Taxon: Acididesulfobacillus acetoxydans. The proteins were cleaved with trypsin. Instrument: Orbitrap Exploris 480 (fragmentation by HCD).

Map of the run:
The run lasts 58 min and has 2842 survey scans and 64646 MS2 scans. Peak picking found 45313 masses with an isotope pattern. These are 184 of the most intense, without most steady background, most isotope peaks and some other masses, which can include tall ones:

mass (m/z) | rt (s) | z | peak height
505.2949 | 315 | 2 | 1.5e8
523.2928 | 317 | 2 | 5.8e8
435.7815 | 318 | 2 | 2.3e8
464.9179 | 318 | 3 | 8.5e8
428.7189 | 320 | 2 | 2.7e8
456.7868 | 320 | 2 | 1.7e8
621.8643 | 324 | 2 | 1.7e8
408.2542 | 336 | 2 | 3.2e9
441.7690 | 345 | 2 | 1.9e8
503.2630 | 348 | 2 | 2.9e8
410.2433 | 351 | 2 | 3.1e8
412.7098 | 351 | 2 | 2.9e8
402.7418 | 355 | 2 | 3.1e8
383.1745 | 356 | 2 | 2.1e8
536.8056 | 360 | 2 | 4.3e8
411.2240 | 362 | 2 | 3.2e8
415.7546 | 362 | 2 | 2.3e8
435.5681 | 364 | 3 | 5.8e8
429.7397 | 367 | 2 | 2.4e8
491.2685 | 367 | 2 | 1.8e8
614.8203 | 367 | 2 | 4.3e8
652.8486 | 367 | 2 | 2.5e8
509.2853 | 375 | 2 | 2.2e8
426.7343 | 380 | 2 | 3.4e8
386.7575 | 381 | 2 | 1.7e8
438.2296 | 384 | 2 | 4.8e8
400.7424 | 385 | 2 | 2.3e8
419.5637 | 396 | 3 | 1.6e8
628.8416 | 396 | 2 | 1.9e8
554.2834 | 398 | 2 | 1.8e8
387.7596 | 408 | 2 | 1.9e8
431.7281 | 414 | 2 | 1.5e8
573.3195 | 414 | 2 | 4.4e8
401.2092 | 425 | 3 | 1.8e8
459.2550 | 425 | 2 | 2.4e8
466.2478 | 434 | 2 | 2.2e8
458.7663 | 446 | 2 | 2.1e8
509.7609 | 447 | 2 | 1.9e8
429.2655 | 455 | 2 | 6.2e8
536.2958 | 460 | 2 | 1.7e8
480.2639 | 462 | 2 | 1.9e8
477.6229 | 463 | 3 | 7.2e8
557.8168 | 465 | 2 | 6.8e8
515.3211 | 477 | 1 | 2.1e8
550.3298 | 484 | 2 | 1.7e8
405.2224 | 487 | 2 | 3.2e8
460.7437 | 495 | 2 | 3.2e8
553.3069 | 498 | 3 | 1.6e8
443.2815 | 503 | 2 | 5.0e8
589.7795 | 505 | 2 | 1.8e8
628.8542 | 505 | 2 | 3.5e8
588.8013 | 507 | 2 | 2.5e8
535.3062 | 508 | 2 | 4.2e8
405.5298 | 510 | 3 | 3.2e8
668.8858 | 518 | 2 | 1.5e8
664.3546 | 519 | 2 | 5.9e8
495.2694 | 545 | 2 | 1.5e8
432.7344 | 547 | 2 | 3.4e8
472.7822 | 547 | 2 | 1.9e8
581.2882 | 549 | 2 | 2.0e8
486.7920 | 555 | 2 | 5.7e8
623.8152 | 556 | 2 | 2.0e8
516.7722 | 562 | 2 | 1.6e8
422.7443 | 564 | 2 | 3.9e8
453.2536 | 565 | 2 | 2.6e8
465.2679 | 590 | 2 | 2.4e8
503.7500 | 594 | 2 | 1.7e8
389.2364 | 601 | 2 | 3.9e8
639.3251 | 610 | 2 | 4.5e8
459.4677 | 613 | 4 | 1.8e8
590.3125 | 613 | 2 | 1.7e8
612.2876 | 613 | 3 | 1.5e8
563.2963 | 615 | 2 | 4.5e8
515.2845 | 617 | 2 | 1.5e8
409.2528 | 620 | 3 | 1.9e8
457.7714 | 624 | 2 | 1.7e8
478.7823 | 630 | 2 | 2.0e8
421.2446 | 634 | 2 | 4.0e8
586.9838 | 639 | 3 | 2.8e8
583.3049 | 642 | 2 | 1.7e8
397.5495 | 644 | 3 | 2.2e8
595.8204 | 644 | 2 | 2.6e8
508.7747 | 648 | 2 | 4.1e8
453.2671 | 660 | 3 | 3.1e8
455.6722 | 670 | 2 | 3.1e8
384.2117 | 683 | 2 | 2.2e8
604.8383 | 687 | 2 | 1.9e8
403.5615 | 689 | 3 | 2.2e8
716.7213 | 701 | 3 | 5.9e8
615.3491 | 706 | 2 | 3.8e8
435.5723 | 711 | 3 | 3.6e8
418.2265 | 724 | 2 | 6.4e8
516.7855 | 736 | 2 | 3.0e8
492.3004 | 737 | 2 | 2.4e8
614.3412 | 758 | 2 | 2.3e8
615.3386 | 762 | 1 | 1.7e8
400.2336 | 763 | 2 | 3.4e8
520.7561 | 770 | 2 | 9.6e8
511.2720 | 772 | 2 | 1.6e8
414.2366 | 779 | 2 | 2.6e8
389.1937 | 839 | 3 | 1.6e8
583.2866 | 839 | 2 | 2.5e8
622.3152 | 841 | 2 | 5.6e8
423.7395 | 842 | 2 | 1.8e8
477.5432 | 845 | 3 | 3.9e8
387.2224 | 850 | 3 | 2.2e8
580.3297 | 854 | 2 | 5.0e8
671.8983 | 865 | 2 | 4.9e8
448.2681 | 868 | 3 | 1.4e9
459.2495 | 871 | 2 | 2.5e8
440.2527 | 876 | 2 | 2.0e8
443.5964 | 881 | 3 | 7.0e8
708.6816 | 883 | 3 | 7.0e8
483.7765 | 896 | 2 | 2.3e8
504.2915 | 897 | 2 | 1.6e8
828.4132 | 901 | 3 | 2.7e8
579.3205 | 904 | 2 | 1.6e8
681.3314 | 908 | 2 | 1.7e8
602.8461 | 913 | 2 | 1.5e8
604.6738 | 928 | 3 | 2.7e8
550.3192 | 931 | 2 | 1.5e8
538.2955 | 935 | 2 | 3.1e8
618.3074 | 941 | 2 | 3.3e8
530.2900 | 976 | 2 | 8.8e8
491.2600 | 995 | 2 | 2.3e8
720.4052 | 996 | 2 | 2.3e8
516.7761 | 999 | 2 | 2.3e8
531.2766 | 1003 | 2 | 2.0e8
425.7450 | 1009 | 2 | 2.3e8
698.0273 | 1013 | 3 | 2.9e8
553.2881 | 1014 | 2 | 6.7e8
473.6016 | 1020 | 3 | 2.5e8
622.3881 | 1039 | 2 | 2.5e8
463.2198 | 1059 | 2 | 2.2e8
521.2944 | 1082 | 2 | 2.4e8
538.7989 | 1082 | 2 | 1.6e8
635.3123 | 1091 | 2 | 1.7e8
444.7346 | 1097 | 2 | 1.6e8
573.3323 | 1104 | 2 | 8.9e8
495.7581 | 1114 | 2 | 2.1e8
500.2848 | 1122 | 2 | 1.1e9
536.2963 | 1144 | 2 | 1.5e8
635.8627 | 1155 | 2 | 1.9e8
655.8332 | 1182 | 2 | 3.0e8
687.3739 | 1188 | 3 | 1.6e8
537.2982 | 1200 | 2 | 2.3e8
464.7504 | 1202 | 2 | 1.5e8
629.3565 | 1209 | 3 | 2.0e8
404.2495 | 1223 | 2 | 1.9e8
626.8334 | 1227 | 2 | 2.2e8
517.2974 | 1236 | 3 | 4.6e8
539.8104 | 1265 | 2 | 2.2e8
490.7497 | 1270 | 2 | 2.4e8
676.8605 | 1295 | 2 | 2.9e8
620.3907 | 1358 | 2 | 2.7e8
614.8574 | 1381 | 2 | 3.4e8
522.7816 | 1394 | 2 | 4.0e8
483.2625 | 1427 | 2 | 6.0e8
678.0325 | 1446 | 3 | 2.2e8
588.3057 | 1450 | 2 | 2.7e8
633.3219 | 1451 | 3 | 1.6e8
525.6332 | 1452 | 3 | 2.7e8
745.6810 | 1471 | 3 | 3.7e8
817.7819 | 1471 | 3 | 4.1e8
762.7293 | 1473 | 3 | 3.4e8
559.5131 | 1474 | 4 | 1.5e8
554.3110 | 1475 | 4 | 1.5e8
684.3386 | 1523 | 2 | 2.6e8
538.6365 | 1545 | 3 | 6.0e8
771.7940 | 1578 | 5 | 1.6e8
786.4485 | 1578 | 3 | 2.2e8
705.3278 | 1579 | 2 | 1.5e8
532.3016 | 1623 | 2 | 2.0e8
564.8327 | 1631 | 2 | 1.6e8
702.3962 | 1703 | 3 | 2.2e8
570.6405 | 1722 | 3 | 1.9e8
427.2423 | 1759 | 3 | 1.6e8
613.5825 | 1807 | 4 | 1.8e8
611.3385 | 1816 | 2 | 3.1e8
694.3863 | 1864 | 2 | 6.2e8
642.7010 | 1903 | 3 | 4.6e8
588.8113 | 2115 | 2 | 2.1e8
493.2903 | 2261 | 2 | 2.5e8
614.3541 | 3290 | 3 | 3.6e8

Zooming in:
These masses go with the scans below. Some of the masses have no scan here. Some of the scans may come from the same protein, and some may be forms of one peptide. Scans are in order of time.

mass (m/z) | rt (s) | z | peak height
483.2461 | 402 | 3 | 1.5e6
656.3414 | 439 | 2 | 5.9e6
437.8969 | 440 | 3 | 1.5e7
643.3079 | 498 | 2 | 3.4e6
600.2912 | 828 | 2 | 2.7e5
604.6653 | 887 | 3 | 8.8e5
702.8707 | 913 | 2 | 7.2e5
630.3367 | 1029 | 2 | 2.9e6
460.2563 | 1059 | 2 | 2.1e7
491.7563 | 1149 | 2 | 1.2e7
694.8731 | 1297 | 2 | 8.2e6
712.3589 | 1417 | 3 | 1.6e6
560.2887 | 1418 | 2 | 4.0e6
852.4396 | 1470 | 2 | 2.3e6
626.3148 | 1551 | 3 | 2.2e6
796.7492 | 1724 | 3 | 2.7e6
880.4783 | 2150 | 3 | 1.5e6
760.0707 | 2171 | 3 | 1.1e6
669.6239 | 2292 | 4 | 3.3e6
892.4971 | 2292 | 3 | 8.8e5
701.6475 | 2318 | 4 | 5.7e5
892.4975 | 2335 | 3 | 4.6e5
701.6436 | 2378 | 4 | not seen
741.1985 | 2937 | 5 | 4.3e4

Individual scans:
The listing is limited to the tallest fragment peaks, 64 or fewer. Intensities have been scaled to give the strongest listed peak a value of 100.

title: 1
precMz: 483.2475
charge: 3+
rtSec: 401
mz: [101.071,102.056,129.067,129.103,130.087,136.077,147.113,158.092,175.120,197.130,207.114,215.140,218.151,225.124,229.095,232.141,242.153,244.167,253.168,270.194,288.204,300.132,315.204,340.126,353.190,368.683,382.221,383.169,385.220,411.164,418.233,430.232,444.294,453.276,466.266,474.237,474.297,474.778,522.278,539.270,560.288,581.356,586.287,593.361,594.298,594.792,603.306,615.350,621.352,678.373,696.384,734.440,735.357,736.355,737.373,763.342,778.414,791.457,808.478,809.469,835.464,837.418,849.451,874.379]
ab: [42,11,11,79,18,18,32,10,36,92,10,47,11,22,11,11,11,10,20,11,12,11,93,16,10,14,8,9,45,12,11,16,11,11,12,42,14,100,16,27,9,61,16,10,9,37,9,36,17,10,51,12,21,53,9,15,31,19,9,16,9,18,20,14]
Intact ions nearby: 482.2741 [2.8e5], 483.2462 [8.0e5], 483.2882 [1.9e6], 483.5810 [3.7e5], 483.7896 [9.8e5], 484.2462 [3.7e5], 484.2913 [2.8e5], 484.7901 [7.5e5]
Matches:
  ELQNNAYGKDPAK (99%)
Assigned peaks: {"y1": 147.113, "y2": 218.151, "y3": 315.204, "y4": 430.232, "y6": 615.350, "y7": 778.414, "y8": 849.451, "y10++": 539.270, "y11++": 603.306, "y1-H2O": 129.103, "y1-NH3": 130.087, "y11-H2O++": 594.298, "y11-NH3++": 594.792, "b2-H2O": 225.124, "a1": 102.056, "a2": 215.140, "int NNA": 300.132, "Imm-Q": 101.071, "Imm-Y": 136.077}

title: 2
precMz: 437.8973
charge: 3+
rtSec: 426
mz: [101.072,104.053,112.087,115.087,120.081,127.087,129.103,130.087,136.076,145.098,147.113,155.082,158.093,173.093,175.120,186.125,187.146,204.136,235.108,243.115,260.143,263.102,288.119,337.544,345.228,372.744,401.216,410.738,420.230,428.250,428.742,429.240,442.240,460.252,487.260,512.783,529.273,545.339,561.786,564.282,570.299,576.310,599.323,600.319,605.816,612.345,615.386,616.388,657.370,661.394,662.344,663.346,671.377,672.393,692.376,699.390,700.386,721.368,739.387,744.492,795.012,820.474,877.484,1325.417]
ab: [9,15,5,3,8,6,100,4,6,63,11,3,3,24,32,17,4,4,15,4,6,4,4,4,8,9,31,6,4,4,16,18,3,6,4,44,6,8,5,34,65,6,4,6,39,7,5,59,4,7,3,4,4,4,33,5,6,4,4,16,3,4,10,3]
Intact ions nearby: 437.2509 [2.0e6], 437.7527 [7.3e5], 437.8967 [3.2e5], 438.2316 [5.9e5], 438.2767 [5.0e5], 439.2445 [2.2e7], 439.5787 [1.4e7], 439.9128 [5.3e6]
Matches:
  TADFGKKYPER (99%)
Assigned peaks: {"y1": 175.120, "y3": 401.216, "y4": 564.282, "y5": 692.376, "y6": 820.474, "y6++": 410.738, "y7": 877.484, "y8++": 512.783, "y9++": 570.299, "y10++": 605.816, "b2": 173.093, "b3": 288.119, "y1-NH3": 158.093, "y9-NH3++": 561.786, "b2-H2O": 155.082, "a2": 145.098, "int GK": 186.125, "int DF-CO": 235.108, "int DF": 263.102, "Imm-R-NH3": 112.087, "Imm-F": 120.081, "Imm-Y": 136.076}

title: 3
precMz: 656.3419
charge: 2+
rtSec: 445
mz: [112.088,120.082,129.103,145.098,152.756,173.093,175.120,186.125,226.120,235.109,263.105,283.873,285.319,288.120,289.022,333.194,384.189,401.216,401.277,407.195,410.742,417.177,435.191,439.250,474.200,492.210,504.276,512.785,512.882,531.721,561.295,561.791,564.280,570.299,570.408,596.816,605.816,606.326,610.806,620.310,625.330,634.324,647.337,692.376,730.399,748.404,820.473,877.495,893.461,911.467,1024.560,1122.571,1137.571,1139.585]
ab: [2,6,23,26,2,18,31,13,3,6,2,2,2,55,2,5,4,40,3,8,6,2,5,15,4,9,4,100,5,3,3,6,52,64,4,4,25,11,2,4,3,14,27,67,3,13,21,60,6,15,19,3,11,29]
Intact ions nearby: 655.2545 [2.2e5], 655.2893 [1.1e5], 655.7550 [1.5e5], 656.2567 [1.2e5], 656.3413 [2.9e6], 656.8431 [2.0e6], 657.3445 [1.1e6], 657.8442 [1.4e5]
The same neutral mass as scan 2, in a different charge state and at about the same time. The peaks in common include that scan's y4, y5, y6, y6++, y7, y8++, y9++ and y10++.
Matches:
  TADFGKKYPER (99%)
Assigned peaks: {"y1": 175.120, "y3": 401.216, "y4": 564.280, "y5": 692.376, "y6": 820.473, "y6++": 410.742, "y7": 877.495, "y7++": 439.250, "y8": 1024.560, "y8++": 512.785, "y9": 1139.585, "y9++": 570.299, "y10++": 605.816, "b2": 173.093, "b3": 288.120, "b4": 435.191, "b5": 492.210, "b6": 620.310, "b7": 748.404, "b8": 911.467, "b10": 1137.571, "y3-NH3": 384.189, "y8-NH3++": 504.276, "y9-NH3": 1122.571, "y9-H2O++": 561.295, "y9-NH3++": 561.791, "y10-H2O++": 596.816, "b4-H2O": 417.177, "b5-H2O": 474.200, "b7-H2O": 730.399, "b8-H2O": 893.461, "a2": 145.098, "a4": 407.195, "precursor-H2O++": 647.337, "int GK": 186.125, "int DF-CO": 235.109, "int DF": 263.105, "int FGK": 333.194, "Imm-R-NH3": 112.088, "Imm-F": 120.082}

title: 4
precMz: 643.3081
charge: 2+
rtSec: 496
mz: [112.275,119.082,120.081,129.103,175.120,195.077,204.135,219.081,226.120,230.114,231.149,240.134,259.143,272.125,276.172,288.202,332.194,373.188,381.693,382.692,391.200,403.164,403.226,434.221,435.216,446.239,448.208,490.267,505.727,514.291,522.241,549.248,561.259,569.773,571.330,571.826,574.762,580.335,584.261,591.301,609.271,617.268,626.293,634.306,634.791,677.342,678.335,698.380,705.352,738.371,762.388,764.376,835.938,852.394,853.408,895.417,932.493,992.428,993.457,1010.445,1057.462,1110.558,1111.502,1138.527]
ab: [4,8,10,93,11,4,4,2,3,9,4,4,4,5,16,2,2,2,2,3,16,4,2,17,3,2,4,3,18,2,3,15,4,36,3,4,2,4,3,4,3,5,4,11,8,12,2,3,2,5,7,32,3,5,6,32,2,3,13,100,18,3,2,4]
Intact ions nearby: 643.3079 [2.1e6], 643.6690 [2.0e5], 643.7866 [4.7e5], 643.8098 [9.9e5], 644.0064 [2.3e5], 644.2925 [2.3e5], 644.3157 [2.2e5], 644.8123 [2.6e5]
Matches: unassigned

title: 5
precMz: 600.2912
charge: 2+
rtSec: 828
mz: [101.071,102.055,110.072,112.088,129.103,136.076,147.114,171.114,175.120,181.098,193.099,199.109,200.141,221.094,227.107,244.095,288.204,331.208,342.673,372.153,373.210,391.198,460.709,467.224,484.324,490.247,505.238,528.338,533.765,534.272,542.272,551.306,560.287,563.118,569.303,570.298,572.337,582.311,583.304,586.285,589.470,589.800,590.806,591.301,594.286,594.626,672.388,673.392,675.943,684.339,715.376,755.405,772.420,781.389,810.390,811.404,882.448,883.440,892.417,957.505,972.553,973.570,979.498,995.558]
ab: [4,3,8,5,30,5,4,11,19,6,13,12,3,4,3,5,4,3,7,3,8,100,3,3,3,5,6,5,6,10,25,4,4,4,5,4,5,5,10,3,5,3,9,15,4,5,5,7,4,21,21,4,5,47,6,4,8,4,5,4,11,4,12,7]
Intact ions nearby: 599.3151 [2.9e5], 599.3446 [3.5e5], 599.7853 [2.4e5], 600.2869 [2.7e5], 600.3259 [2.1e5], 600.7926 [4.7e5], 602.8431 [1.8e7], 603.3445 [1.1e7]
Matches:
  GYPTPPGPEER (99%)
Assigned peaks: {"y1": 175.120, "y6": 684.339, "y6++": 342.673, "y7": 781.389, "y7++": 391.198, "y8": 882.448, "y9": 979.498, "y9++": 490.247, "b2": 221.094, "a2": 193.099, "int PT-CO": 171.114, "int PT-H2O": 181.098, "int PT": 199.109, "int PE": 227.107, "Imm-E": 102.055, "Imm-R-NH3": 112.088, "Imm-Y": 136.076}

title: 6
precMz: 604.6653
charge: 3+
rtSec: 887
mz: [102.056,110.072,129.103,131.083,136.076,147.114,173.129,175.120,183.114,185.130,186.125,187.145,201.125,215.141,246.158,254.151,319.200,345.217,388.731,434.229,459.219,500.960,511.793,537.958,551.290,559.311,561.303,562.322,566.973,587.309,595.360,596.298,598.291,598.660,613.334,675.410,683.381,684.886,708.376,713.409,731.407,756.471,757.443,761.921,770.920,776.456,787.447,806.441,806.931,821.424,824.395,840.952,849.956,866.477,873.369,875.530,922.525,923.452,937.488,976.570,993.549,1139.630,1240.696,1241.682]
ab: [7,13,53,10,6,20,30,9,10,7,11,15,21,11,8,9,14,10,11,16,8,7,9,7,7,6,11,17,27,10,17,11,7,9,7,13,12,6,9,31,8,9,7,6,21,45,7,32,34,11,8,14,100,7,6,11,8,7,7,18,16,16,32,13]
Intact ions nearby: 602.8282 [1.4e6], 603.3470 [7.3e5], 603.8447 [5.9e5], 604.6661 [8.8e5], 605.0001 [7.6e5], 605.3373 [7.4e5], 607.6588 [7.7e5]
Matches:
  ISADGKTYTVTLKDTAK (99%)
Assigned peaks: {"y1": 147.114, "y3": 319.200, "y4": 434.229, "y5": 562.322, "y6": 675.410, "y7": 776.456, "y7++": 388.731, "y8": 875.530, "y9": 976.570, "y10": 1139.630, "y11": 1240.696, "y12++": 684.886, "y13++": 713.409, "y14++": 770.920, "y15++": 806.441, "y15+++": 537.958, "y16++": 849.956, "y16+++": 566.973, "b2": 201.125, "y1-H2O": 129.103, "y14-H2O++": 761.921, "y16-H2O++": 840.952, "b2-H2O": 183.114, "b3-H2O": 254.151, "a2": 173.129, "precursor-H2O+++": 598.660, "int GK": 186.125, "int TL-CO": 187.145, "int TL": 215.141, "Imm-Y": 136.076}

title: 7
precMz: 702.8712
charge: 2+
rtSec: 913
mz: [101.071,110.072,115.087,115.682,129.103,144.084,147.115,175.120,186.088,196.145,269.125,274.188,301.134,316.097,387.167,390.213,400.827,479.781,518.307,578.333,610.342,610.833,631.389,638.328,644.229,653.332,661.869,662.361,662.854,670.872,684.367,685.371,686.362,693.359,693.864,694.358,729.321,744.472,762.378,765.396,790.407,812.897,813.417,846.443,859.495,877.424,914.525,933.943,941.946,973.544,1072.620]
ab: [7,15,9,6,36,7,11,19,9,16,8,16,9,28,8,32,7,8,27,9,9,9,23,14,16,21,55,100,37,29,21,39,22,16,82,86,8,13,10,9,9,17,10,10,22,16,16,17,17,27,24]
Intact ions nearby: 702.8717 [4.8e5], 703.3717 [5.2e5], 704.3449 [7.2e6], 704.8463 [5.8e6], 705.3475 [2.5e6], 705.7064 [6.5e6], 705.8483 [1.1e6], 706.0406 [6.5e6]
Matches:
  QGM[+15.9949]VNDILKGTGR (99%)
Assigned peaks: {"y1": 175.120, "y4": 390.213, "y5": 518.307, "y6": 631.389, "y7": 744.472, "y8": 859.495, "y9": 973.544, "y10": 1072.620, "b2": 186.088, "b3-CH4SO": 269.125, "b3-NH3": 316.097, "b6-NH3": 644.229, "a1": 101.071, "precursor-CH4SO++": 670.872, "precursor-H2O++": 693.864, "precursor-NH3++": 694.358}

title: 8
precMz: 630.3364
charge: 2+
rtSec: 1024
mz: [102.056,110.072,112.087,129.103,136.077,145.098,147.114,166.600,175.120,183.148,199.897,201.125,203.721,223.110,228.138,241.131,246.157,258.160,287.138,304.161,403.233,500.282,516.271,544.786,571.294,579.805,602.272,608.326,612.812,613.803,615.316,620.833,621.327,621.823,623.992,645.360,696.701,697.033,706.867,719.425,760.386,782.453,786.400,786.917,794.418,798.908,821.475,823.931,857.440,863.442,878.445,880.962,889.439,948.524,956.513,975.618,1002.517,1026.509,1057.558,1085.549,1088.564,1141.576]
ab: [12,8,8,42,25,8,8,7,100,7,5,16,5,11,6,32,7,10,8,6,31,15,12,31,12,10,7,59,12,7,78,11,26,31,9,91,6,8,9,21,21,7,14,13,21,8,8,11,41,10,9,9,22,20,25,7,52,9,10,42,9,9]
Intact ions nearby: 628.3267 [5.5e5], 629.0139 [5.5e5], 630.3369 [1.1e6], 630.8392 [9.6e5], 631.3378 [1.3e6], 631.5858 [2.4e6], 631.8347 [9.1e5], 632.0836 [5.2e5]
Matches:
  TRLEDLEVER (99%)
Assigned peaks: {"y1": 175.120, "y2": 304.161, "y3": 403.233, "y5": 645.360, "y6": 760.386, "y7": 889.439, "y8": 1002.517, "y9++": 579.805, "b2": 258.160, "b4": 500.282, "b5": 615.316, "b7": 857.440, "b8": 956.513, "b9": 1085.549, "y2-NH3": 287.138, "y9-NH3": 1141.576, "y9-NH3++": 571.294, "b2-NH3": 241.131, "a9": 1057.558, "precursor-H2O++": 621.327, "precursor-NH3++": 621.823, "Imm-E": 102.056, "Imm-R-NH3": 112.087}

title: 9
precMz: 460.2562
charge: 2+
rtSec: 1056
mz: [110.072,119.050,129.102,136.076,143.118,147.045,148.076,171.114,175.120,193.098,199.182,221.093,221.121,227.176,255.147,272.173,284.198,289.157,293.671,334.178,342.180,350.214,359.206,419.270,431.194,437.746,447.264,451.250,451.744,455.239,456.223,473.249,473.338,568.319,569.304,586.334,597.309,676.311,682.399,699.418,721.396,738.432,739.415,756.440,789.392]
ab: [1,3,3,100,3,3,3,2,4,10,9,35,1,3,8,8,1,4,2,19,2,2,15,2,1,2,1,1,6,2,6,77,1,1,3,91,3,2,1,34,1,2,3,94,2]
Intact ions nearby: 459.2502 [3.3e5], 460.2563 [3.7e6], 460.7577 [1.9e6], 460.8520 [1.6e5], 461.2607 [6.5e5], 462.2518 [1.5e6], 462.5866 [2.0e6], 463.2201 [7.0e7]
Matches:
  YGLLNSPR (99%)
Assigned peaks: {"y1": 175.120, "y2": 272.173, "y3": 359.206, "y4": 473.249, "y5": 586.334, "y5++": 293.671, "y6": 699.418, "y6++": 350.214, "y7": 756.440, "b2": 221.093, "b3": 334.178, "b4": 447.264, "y2-NH3": 255.147, "y3-NH3": 342.180, "y4-H2O": 455.239, "y4-NH3": 456.223, "y5-H2O": 568.319, "y5-NH3": 569.304, "y7-H2O": 738.432, "y7-NH3": 739.415, "a2": 193.098, "a4": 419.270, "precursor-H2O++": 451.250, "precursor-NH3++": 451.744, "int GL-CO": 143.118, "int GL": 171.114, "int LL-CO": 199.182, "int LL": 227.176, "int GLL": 284.198, "Imm-Y": 136.076}

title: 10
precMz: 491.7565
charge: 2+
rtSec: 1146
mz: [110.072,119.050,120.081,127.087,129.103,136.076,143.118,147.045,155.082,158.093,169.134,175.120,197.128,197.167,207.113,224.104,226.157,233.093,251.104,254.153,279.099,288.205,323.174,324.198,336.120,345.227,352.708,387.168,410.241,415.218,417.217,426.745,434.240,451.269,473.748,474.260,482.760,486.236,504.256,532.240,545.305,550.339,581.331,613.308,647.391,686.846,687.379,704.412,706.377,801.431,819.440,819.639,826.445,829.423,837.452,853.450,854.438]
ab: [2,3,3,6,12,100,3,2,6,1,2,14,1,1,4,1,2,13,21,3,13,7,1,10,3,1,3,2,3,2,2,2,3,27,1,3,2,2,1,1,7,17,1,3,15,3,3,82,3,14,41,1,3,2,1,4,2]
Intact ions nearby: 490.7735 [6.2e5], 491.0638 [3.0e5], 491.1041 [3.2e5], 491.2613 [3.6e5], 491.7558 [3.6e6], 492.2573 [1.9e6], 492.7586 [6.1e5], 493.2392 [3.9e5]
Matches:
  YDGPVYIR (80%)
  YDGPVYLR (20%)
Mass alone cannot separate the I and L versions.
Assigned peaks for the leading candidate: {"y1": 175.120, "y2": 288.205, "y3": 451.269, "y4": 550.339, "y5": 647.391, "y5++": 324.198, "y6": 704.412, "y6++": 352.708, "y7": 819.440, "b2": 279.099, "b3": 336.120, "b5": 532.240, "y1-NH3": 158.093, "y3-NH3": 434.240, "y6-NH3": 687.379, "y7-H2O": 801.431, "a2": 251.104, "int GP-CO": 127.087, "int GP": 155.082, "int PV-CO": 169.134, "int PV": 197.128, "int GPV": 254.153, "int GPVY": 417.217, "Imm-Y": 136.076}

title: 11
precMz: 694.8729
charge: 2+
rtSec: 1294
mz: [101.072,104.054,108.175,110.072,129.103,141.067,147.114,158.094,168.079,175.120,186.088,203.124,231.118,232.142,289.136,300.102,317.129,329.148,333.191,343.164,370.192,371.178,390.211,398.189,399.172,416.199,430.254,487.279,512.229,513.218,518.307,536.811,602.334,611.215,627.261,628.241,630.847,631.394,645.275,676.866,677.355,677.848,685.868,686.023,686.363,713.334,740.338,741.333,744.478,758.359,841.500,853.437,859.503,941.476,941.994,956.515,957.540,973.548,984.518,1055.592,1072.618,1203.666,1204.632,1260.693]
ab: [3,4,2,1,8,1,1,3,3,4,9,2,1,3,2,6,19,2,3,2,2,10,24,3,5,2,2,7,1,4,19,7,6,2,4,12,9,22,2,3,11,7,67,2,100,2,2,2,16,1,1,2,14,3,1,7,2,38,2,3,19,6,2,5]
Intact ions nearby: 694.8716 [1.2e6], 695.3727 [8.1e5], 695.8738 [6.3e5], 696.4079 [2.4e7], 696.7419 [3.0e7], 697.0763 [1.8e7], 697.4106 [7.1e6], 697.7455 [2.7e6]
Against scan 7, this peptide measures about 16.00 Da lighter. The peaks in common include that scan's y1, y4, y5, y6, y7, y8, y9 and y10.
Matches:
  QGMVNDILKGTGR (99%)
Assigned peaks: {"y1": 175.120, "y2": 232.142, "y3": 333.191, "y4": 390.211, "y5": 518.307, "y6": 631.394, "y7": 744.478, "y8": 859.503, "y8++": 430.254, "y9": 973.548, "y9++": 487.279, "y10": 1072.618, "y10++": 536.811, "y11": 1203.666, "y11++": 602.334, "y12": 1260.693, "y12++": 630.847, "b2": 186.088, "b3": 317.129, "b4": 416.199, "b6": 645.275, "b7": 758.359, "y8-H2O": 841.500, "y9-NH3": 956.515, "y10-NH3": 1055.592, "b2-H2O": 168.079, "b3-NH3": 300.102, "b4-H2O": 398.189, "b4-NH3": 399.172, "b5-H2O": 512.229, "b5-NH3": 513.218, "b6-H2O": 627.261, "b6-NH3": 628.241, "b7-H2O": 740.338, "b7-NH3": 741.333, "b8-H2O": 853.437, "a1": 101.072, "a2": 158.094, "a3": 289.136, "precursor-H2O++": 685.868, "precursor-NH3++": 686.363, "int MV-CO": 203.124, "int MV": 231.118, "int VND": 329.148, "int NDI": 343.164, "Imm-M": 104.054}

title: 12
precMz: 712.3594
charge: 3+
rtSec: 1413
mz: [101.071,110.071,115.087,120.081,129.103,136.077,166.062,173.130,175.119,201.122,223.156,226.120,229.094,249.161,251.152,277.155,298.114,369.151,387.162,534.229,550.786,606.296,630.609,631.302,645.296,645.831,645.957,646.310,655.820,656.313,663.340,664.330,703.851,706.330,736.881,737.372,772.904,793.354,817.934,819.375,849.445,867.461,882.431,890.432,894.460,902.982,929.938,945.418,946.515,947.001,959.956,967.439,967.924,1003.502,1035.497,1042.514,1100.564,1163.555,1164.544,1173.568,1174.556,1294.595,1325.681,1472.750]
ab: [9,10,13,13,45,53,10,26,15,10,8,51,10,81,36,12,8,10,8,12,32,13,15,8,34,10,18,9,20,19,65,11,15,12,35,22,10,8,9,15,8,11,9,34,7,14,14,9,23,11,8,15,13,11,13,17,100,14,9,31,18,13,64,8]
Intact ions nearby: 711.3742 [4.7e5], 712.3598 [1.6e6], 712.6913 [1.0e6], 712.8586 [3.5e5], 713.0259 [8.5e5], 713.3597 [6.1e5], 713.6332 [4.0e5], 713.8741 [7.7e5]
Matches:
  YINNSAFPQPLAEEEEKR (90%)
Assigned peaks: {"y1": 175.119, "y6": 819.375, "y7": 890.432, "y8": 1003.502, "y9": 1100.564, "y9++": 550.786, "y11": 1325.681, "y11++": 663.340, "y12": 1472.750, "y12++": 736.881, "y16++": 929.938, "b2": 277.155, "b9": 1035.497, "y10-NH3++": 606.296, "b6-H2O": 645.296, "b7-NH3": 793.354, "a2": 249.161, "int PQ": 226.120, "int NN": 229.094, "int NNSA": 387.162, "Imm-Q": 101.071, "Imm-F": 120.081, "Imm-Y": 136.077}

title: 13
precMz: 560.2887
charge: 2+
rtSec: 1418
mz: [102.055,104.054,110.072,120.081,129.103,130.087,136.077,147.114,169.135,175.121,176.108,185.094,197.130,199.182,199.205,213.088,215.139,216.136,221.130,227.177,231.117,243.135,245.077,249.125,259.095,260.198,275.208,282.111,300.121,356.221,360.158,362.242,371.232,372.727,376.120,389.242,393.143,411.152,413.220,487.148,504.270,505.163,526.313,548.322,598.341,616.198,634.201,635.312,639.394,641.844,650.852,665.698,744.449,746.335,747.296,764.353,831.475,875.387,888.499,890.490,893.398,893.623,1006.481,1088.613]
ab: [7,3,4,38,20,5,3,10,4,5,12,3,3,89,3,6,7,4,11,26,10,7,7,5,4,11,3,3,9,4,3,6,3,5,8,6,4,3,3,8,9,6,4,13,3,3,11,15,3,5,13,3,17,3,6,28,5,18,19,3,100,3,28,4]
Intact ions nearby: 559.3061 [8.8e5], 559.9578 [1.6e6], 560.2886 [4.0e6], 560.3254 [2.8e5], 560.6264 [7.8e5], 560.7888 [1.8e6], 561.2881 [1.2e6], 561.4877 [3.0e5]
Matches:
  LLEEMDEIK (99%)
Assigned peaks: {"y1": 147.114, "y2": 260.198, "y3": 389.242, "y4": 504.270, "y5": 635.312, "y6": 764.353, "y7": 893.398, "y8": 1006.481, "b2": 227.177, "b3": 356.221, "y1-H2O": 129.103, "y1-NH3": 130.087, "y3-H2O": 371.232, "y7-H2O": 875.387, "a2": 199.182, "int LE-CO": 215.139, "int LE": 243.135, "int DE": 245.077, "int EE": 259.095, "int EMD": 376.120, "int EEMD": 505.163, "Imm-E": 102.055, "Imm-M": 104.054}

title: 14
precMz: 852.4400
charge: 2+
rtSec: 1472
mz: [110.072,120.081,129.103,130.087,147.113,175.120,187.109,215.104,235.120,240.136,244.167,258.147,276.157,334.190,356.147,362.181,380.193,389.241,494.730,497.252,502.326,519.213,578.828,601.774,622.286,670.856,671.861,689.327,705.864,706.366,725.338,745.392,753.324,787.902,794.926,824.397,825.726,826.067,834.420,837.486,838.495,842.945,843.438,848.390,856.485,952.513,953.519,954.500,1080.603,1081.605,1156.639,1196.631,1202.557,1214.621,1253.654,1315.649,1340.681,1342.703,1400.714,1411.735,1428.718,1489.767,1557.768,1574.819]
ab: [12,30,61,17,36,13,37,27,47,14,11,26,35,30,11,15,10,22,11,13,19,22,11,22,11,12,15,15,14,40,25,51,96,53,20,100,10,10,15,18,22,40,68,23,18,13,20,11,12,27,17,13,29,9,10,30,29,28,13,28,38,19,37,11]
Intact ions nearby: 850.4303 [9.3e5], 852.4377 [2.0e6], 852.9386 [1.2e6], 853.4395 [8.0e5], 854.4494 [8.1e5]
Matches:
  DVFGESGRPQELLEK (99%)
Assigned peaks: {"y1": 147.113, "y2": 276.157, "y3": 389.241, "y4": 502.326, "y7": 856.485, "y10": 1156.639, "y10++": 578.828, "y12": 1342.703, "y12++": 671.861, "y13": 1489.767, "y13++": 745.392, "y14++": 794.926, "b2": 215.104, "b8": 848.390, "b11": 1202.557, "b11++": 601.774, "b12": 1315.649, "b13": 1428.718, "b14": 1557.768, "y1-H2O": 129.103, "y1-NH3": 130.087, "y2-H2O": 258.147, "b13-H2O++": 705.864, "a2": 187.109, "precursor-H2O++": 843.438, "Imm-F": 120.081}

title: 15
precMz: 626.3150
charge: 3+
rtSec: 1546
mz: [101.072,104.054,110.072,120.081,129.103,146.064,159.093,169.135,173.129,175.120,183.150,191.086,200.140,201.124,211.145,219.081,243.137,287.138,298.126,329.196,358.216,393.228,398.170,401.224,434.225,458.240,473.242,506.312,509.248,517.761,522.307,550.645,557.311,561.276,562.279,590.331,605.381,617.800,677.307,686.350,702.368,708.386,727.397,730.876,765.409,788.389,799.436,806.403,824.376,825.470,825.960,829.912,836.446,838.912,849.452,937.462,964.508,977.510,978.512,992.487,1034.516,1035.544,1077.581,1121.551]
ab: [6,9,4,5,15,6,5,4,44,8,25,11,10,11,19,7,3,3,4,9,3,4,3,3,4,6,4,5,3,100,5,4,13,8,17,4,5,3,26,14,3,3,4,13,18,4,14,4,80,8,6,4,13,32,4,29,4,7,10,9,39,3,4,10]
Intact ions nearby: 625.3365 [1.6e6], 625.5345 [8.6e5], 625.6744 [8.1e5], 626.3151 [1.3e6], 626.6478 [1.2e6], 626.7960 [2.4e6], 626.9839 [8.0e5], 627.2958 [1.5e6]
Matches:
  TVTDGPWKWSEWKEK (99%)
Assigned peaks: {"y4": 590.331, "y6": 806.403, "y7": 992.487, "y10++": 702.368, "y11++": 730.876, "y12++": 788.389, "y13++": 838.912, "b2": 201.124, "y1-H2O": 129.103, "y13-H2O++": 829.912, "b8-H2O++": 434.225, "a2": 173.129, "Imm-W": 159.093}
Further peaks fit a co-eluting peptide: ESAQAGWTFVR, charge 2, m/z 626.32; its peaks: y1 175.120, y4 522.307, y5 708.386, y6 765.409, y7 836.446, y8 964.508, y9 1035.544

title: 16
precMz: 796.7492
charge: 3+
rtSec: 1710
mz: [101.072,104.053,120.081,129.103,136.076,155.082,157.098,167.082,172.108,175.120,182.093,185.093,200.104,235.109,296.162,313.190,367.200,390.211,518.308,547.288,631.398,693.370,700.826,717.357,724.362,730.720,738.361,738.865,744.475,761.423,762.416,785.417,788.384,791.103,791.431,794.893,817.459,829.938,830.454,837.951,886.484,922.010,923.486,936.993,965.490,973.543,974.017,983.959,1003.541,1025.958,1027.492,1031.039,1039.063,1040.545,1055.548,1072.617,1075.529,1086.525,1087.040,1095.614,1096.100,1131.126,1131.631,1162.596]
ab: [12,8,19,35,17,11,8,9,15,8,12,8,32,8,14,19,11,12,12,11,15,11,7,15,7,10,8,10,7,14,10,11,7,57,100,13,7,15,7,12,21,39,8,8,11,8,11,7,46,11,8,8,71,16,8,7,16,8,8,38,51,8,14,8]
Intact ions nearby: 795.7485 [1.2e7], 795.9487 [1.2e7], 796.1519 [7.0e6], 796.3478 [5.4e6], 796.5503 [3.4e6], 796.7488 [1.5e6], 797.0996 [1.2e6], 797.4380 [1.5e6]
Relative to scan 7, this peptide measures about 983.50 Da heavier. The peaks in common include scan 7's y1, y4, y5, y6, y7, y9 and y10.
Matches:
  [-17.0265]-QAIAYALNRQGM[+15.9949]VNDILKGTGR (90%)
Assigned peaks: {"y1": 175.120, "y4": 390.211, "y5": 518.308, "y6": 631.398, "y7": 744.475, "y9": 973.543, "y10": 1072.617, "y15++": 837.951, "b3": 296.162, "b4": 367.200, "a2": 155.082, "Imm-Q": 101.072, "Imm-M": 104.053, "Imm-Y": 136.076}

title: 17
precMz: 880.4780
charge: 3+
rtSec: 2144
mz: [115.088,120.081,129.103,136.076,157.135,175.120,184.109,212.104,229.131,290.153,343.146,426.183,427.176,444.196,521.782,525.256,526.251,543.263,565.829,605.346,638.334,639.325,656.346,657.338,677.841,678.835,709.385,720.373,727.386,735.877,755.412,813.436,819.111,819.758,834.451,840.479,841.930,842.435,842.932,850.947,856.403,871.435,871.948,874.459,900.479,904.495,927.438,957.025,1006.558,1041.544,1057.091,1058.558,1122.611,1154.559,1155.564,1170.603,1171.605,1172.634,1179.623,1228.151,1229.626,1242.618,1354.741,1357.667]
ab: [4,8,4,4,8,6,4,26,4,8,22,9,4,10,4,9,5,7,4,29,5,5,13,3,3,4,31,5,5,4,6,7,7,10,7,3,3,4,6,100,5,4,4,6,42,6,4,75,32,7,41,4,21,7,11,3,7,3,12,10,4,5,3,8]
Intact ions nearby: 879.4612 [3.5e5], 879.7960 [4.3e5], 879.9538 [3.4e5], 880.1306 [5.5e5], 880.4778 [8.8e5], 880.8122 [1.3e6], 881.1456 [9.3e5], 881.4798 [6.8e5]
Matches:
  ALPNMTVLVPADGTETRQMILAAAR (90%)
Assigned peaks: {"y1": 175.120, "y10++": 565.829, "y13++": 709.385, "y16++": 850.947, "y17++": 900.479, "y18++": 957.025, "y19++": 1006.558, "y20++": 1057.091, "y21++": 1122.611, "y22++": 1179.623, "y23++": 1228.151, "b7": 727.386, "b8": 840.479, "y2-NH3": 229.131, "y16-NH3++": 842.435, "a2": 157.135, "int PN-CO": 184.109, "int PN": 212.104, "int PNM": 343.146, "int PNMT": 444.196, "int PNMTV": 543.263, "int PNMTVL": 656.346, "y16-NH3++ M+1": 842.932}

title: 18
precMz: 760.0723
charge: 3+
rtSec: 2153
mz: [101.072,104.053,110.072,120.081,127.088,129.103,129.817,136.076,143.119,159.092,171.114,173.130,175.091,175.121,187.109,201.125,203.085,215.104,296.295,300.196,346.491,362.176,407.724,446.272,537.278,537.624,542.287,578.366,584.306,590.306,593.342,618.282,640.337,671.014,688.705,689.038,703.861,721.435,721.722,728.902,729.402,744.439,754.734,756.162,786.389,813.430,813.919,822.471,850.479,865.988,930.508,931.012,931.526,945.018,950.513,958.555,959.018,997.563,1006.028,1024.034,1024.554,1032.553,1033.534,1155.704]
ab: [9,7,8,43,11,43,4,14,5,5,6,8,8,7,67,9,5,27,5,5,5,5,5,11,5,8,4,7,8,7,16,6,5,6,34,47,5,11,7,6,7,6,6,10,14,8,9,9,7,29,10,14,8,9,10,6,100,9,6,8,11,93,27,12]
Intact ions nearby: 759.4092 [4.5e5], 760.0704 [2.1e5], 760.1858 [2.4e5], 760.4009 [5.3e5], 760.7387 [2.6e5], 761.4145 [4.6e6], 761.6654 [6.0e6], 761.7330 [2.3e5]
Against scan 14, this peptide measures about 574.33 Da heavier. Recurring here: that scan's b2. Moved by the same mass, divided by the ion's charge: that scan's y1 to 721.435 (y6 here), y2 to 850.479 (y7 here), y10++ to 865.988 (y15++ here), y12++ to 959.018 (y17++ here), y13++ to 1032.553 (y18++ here).
Matches:
  DVFGESGRPQELLEKFGLTR (99%)
Assigned peaks: {"y1": 175.121, "y4": 446.272, "y5": 593.342, "y6": 721.435, "y7": 850.479, "y14++": 822.471, "y15++": 865.988, "y16++": 930.508, "y17++": 959.018, "y18++": 1032.553, "y18+++": 688.705, "b2": 215.104, "b3": 362.176, "y17-NH3++": 950.513, "y18-NH3++": 1024.034, "a2": 187.109, "int GL-CO": 143.119, "int GL": 171.114, "Imm-Q": 101.072, "Imm-F": 120.081, "y18+++ M+1": 689.038, "y16++ M+1": 931.012}

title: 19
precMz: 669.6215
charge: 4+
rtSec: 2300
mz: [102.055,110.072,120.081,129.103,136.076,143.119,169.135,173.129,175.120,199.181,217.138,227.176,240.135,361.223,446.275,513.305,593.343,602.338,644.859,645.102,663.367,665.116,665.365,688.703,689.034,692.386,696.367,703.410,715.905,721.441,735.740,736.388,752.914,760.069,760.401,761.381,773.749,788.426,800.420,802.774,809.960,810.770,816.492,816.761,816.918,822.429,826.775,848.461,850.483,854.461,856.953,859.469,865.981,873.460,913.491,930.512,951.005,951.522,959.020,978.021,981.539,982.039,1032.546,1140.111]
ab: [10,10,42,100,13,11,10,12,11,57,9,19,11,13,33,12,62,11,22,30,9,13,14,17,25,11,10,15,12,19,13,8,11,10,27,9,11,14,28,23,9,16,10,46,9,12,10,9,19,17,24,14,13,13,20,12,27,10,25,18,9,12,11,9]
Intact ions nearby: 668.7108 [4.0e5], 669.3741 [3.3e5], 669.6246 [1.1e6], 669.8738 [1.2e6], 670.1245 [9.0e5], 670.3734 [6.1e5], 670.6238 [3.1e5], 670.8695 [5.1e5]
Against scan 18, this peptide measures about 397.26 Da heavier. The peaks in common include scan 18's y4, y5, y6, y7, y15++, y16++, y17++ and y18+++.
Matches:
  VGLKDVFGESGRPQELLEKFGLTR (99%)
Assigned peaks: {"y1": 175.120, "y4": 446.275, "y5": 593.343, "y6": 721.441, "y6++": 361.223, "y7": 850.483, "y12++": 715.905, "y15++": 865.981, "y16++": 930.512, "y17++": 959.020, "y18+++": 688.703, "y20+++": 760.069, "y21+++": 802.774, "y23+++": 859.469, "b5": 513.305, "b10": 1032.546, "b15++": 800.420, "b16++": 856.953, "b17++": 913.491, "b18++": 978.021, "a2": 129.103, "precursor-H2O++++": 665.116, "precursor-NH3++++": 665.365, "int LL-CO": 199.181, "int LL": 227.176, "Imm-E": 102.055, "Imm-F": 120.081, "y18+++ M+1": 689.034}

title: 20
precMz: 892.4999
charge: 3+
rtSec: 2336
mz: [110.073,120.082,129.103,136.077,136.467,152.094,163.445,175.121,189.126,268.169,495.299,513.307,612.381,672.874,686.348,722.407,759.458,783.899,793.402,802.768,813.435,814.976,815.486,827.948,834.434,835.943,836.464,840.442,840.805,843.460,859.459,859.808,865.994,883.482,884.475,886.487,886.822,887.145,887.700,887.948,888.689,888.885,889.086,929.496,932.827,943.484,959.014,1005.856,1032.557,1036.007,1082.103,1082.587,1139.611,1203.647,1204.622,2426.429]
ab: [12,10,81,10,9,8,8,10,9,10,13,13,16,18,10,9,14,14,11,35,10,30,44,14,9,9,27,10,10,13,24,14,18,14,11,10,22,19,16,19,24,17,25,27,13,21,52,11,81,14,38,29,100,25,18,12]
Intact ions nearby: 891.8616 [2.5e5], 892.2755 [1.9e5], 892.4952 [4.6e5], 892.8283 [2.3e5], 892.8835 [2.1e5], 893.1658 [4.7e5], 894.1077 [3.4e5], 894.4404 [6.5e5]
The same neutral mass as scan 19, in a different charge state. The peaks in common include scan 19's b5, b10, y1, y15++ and y17++.
Matches:
  VGLKDVFGESGRPQELLEKFGLTR (90%)
Assigned peaks: {"y1": 175.121, "y15++": 865.994, "y17++": 959.014, "y19++": 1082.103, "y20++": 1139.611, "y21++": 1203.647, "b5": 513.307, "b6": 612.381, "b7": 759.458, "b10": 1032.557, "b5-H2O": 495.299, "a2": 129.103, "precursor-H2O+++": 886.487, "precursor-NH3+++": 886.822, "Imm-F": 120.082}

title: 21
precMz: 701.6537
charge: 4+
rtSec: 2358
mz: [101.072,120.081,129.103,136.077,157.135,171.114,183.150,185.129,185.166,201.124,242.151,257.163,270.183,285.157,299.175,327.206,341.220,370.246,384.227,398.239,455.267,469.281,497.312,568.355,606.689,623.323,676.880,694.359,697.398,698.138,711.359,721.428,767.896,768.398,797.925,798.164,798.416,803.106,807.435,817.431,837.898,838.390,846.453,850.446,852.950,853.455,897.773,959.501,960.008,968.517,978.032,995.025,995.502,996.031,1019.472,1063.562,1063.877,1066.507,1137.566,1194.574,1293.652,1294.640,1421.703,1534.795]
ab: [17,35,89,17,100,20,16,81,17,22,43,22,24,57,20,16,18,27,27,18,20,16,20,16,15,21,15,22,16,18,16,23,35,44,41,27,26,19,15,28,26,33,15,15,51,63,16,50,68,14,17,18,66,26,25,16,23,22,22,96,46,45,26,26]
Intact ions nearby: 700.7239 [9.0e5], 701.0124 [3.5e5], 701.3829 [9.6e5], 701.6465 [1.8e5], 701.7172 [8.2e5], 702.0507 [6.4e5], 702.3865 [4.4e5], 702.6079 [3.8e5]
Matches:
  VGLKDVFGESGRPQELLEKFGLTRK (60%)
Assigned peaks: {"y6": 721.428, "y24++++": 676.880, "b3": 270.183, "b12++": 623.323, "b18++": 978.032, "a2": 129.103, "precursor-NH3++++": 697.398, "Imm-Q": 101.072, "Imm-F": 120.081}
Further peaks fit a co-eluting peptide: LAGGVAVIQVGAATETEMKEK, charge 3, m/z 701.38; its peaks: b2 185.129, b3 242.151, b5 398.239, y9 1066.507, y11 1194.574, y13 1421.703

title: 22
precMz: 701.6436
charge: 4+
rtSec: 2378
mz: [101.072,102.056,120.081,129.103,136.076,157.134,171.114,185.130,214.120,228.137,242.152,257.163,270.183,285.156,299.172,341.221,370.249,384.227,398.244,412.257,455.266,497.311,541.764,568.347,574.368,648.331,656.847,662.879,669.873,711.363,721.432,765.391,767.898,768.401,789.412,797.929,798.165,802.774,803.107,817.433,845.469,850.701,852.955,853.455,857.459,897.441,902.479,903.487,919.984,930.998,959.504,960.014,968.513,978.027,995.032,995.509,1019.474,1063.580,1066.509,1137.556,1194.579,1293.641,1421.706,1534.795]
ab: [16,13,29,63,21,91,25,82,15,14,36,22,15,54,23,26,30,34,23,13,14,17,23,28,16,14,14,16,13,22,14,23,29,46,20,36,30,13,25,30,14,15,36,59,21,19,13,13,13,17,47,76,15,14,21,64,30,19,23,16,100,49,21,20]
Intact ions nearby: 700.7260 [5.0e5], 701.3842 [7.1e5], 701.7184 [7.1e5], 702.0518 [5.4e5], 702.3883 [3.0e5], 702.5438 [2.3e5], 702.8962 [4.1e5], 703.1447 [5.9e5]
Against scan 19, the neutral mass is about 128.09 Da heavier. Recurring here: that scan's b18++. Moved by the same mass, divided by the ion's charge: scan 19's y4 to 574.368 (y5 here), y5 to 721.432 (y6 here), y20+++ to 802.774 (y21+++ here), y21+++ to 845.469 (y22+++ here).
Matches:
  VGLKDVFGESGRPQELLEKFGLTRK (60%)
Assigned peaks: {"y5": 574.368, "y6": 721.432, "y21+++": 802.774, "y22+++": 845.469, "b3": 270.183, "b18++": 978.027, "a2": 129.103, "Imm-Q": 101.072, "Imm-E": 102.056, "Imm-F": 120.081, "y21+++ M+1": 803.107}
Further peaks fit a co-eluting peptide: LAGGVAVIQVGAATETEMKEK, charge 3, m/z 701.38; its peaks: b2 185.130, b3 242.152, b4 299.172, b5 398.244, b7 568.347, y6 765.391, y10 1137.556, y11 1194.579, y12 1293.641, y13 1421.706, y14 1534.795

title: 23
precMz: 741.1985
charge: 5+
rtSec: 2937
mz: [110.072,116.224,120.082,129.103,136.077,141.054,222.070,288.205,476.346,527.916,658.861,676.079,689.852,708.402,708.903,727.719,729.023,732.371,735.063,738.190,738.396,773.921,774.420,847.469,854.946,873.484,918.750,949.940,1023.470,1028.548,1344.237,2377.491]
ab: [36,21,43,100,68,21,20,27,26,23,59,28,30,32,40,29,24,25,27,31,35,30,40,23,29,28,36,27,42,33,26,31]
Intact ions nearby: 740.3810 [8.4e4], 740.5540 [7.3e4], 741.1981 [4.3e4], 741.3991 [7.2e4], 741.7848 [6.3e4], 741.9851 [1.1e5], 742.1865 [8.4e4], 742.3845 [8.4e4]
Matches: unidentified

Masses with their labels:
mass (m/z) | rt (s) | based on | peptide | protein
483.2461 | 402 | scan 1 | ELQNNAYGKDPAK | Oligopeptide-binding protein AppA (A0A8S0X2W0)
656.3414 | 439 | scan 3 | TADFGKKYPER | Transketolase C-terminal/Pyruvate-ferredoxin oxidoreductase domain II (A0A8S0VVK4)
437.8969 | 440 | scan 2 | TADFGKKYPER | Transketolase C-terminal/Pyruvate-ferredoxin oxidoreductase domain II (A0A8S0VVK4)
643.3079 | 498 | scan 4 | unassigned | -
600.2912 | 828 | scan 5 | GYPTPPGPEER | Elongator protein 3/MiaB/NifB (A0A8S0WDY6)
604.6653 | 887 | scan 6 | ISADGKTYTVTLKDTAK | Oligopeptide-binding protein AppA (A0A8S0X2W0)
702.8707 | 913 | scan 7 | QGM[+15.9949]VNDILKGTGR | Oligopeptide-binding protein AppA (A0A8S0X2W0)
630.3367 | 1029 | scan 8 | TRLEDLEVER | RNA polymerase sigma factor (A0A8S0VX47)
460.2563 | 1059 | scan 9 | YGLLNSPR | RNA polymerase sigma factor (A0A8S0VX47)
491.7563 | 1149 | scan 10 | YDGPVYIR (I or L uncertain) | Transketolase C-terminal/Pyruvate-ferredoxin oxidoreductase domain II (A0A8S0VVK4)
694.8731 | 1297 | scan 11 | QGMVNDILKGTGR | Oligopeptide-binding protein AppA (A0A8S0X2W0)
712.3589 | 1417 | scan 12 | YINNSAFPQPLAEEEEKR | RNA polymerase sigma factor (A0A8S0VX47)
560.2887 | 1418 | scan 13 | LLEEMDEIK | RNA polymerase sigma factor (A0A8S0VX47)
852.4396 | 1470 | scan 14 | DVFGESGRPQELLEK | Transketolase C-terminal/Pyruvate-ferredoxin oxidoreductase domain II (A0A8S0VVK4)
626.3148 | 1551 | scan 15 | TVTDGPWKWSEWKEK | Oligopeptide-binding protein AppA (A0A8S0X2W0)
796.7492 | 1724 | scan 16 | [-17.0265]-QAIAYALNRQGM[+15.9949]VNDILKGTGR | Oligopeptide-binding protein AppA (A0A8S0X2W0)
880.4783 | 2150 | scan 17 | ALPNMTVLVPADGTETRQMILAAAR | Transketolase C-terminal/Pyruvate-ferredoxin oxidoreductase domain II (A0A8S0VVK4)
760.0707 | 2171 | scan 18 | DVFGESGRPQELLEKFGLTR | Transketolase C-terminal/Pyruvate-ferredoxin oxidoreductase domain II (A0A8S0VVK4)
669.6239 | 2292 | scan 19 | VGLKDVFGESGRPQELLEKFGLTR | Transketolase C-terminal/Pyruvate-ferredoxin oxidoreductase domain II (A0A8S0VVK4)
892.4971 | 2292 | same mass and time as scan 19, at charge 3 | VGLKDVFGESGRPQELLEKFGLTR | Transketolase C-terminal/Pyruvate-ferredoxin oxidoreductase domain II (A0A8S0VVK4)
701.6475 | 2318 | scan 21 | VGLKDVFGESGRPQELLEKFGLTRK (uncertain) | Transketolase C-terminal/Pyruvate-ferredoxin oxidoreductase domain II (A0A8S0VVK4), if the peptide is right
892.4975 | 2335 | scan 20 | VGLKDVFGESGRPQELLEKFGLTR | Transketolase C-terminal/Pyruvate-ferredoxin oxidoreductase domain II (A0A8S0VVK4)
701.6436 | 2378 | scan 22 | VGLKDVFGESGRPQELLEKFGLTRK (uncertain) | Transketolase C-terminal/Pyruvate-ferredoxin oxidoreductase domain II (A0A8S0VVK4), if the peptide is right
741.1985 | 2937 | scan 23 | unassigned | -

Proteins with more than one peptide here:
- Scans 1, 6, 7, 11, 15 and 16: 5 peptides of Oligopeptide-binding protein AppA (DEACI_0156, A0A8S0X2W0). These scans cover residues 103-119, 197-224 and 321-342 of its 562 residues.
- Scans 2, 3, 10, 14, 17, 18, 19 and 20: 6 peptides of Transketolase C-terminal/Pyruvate-ferredoxin oxidoreductase domain II (DEACI_0330, A0A8S0VVK4). These scans cover residues 38-48, 130-162 and 275-298 of its 313 residues. Scans 21 and 22 may belong here too.
- Scans 8, 9, 12 and 13: 4 peptides of RNA polymerase sigma factor (DEACI_1516, A0A8S0VX47). These scans cover residues 24-41, 56-65, 204-211 and 239-247 of its 247 residues.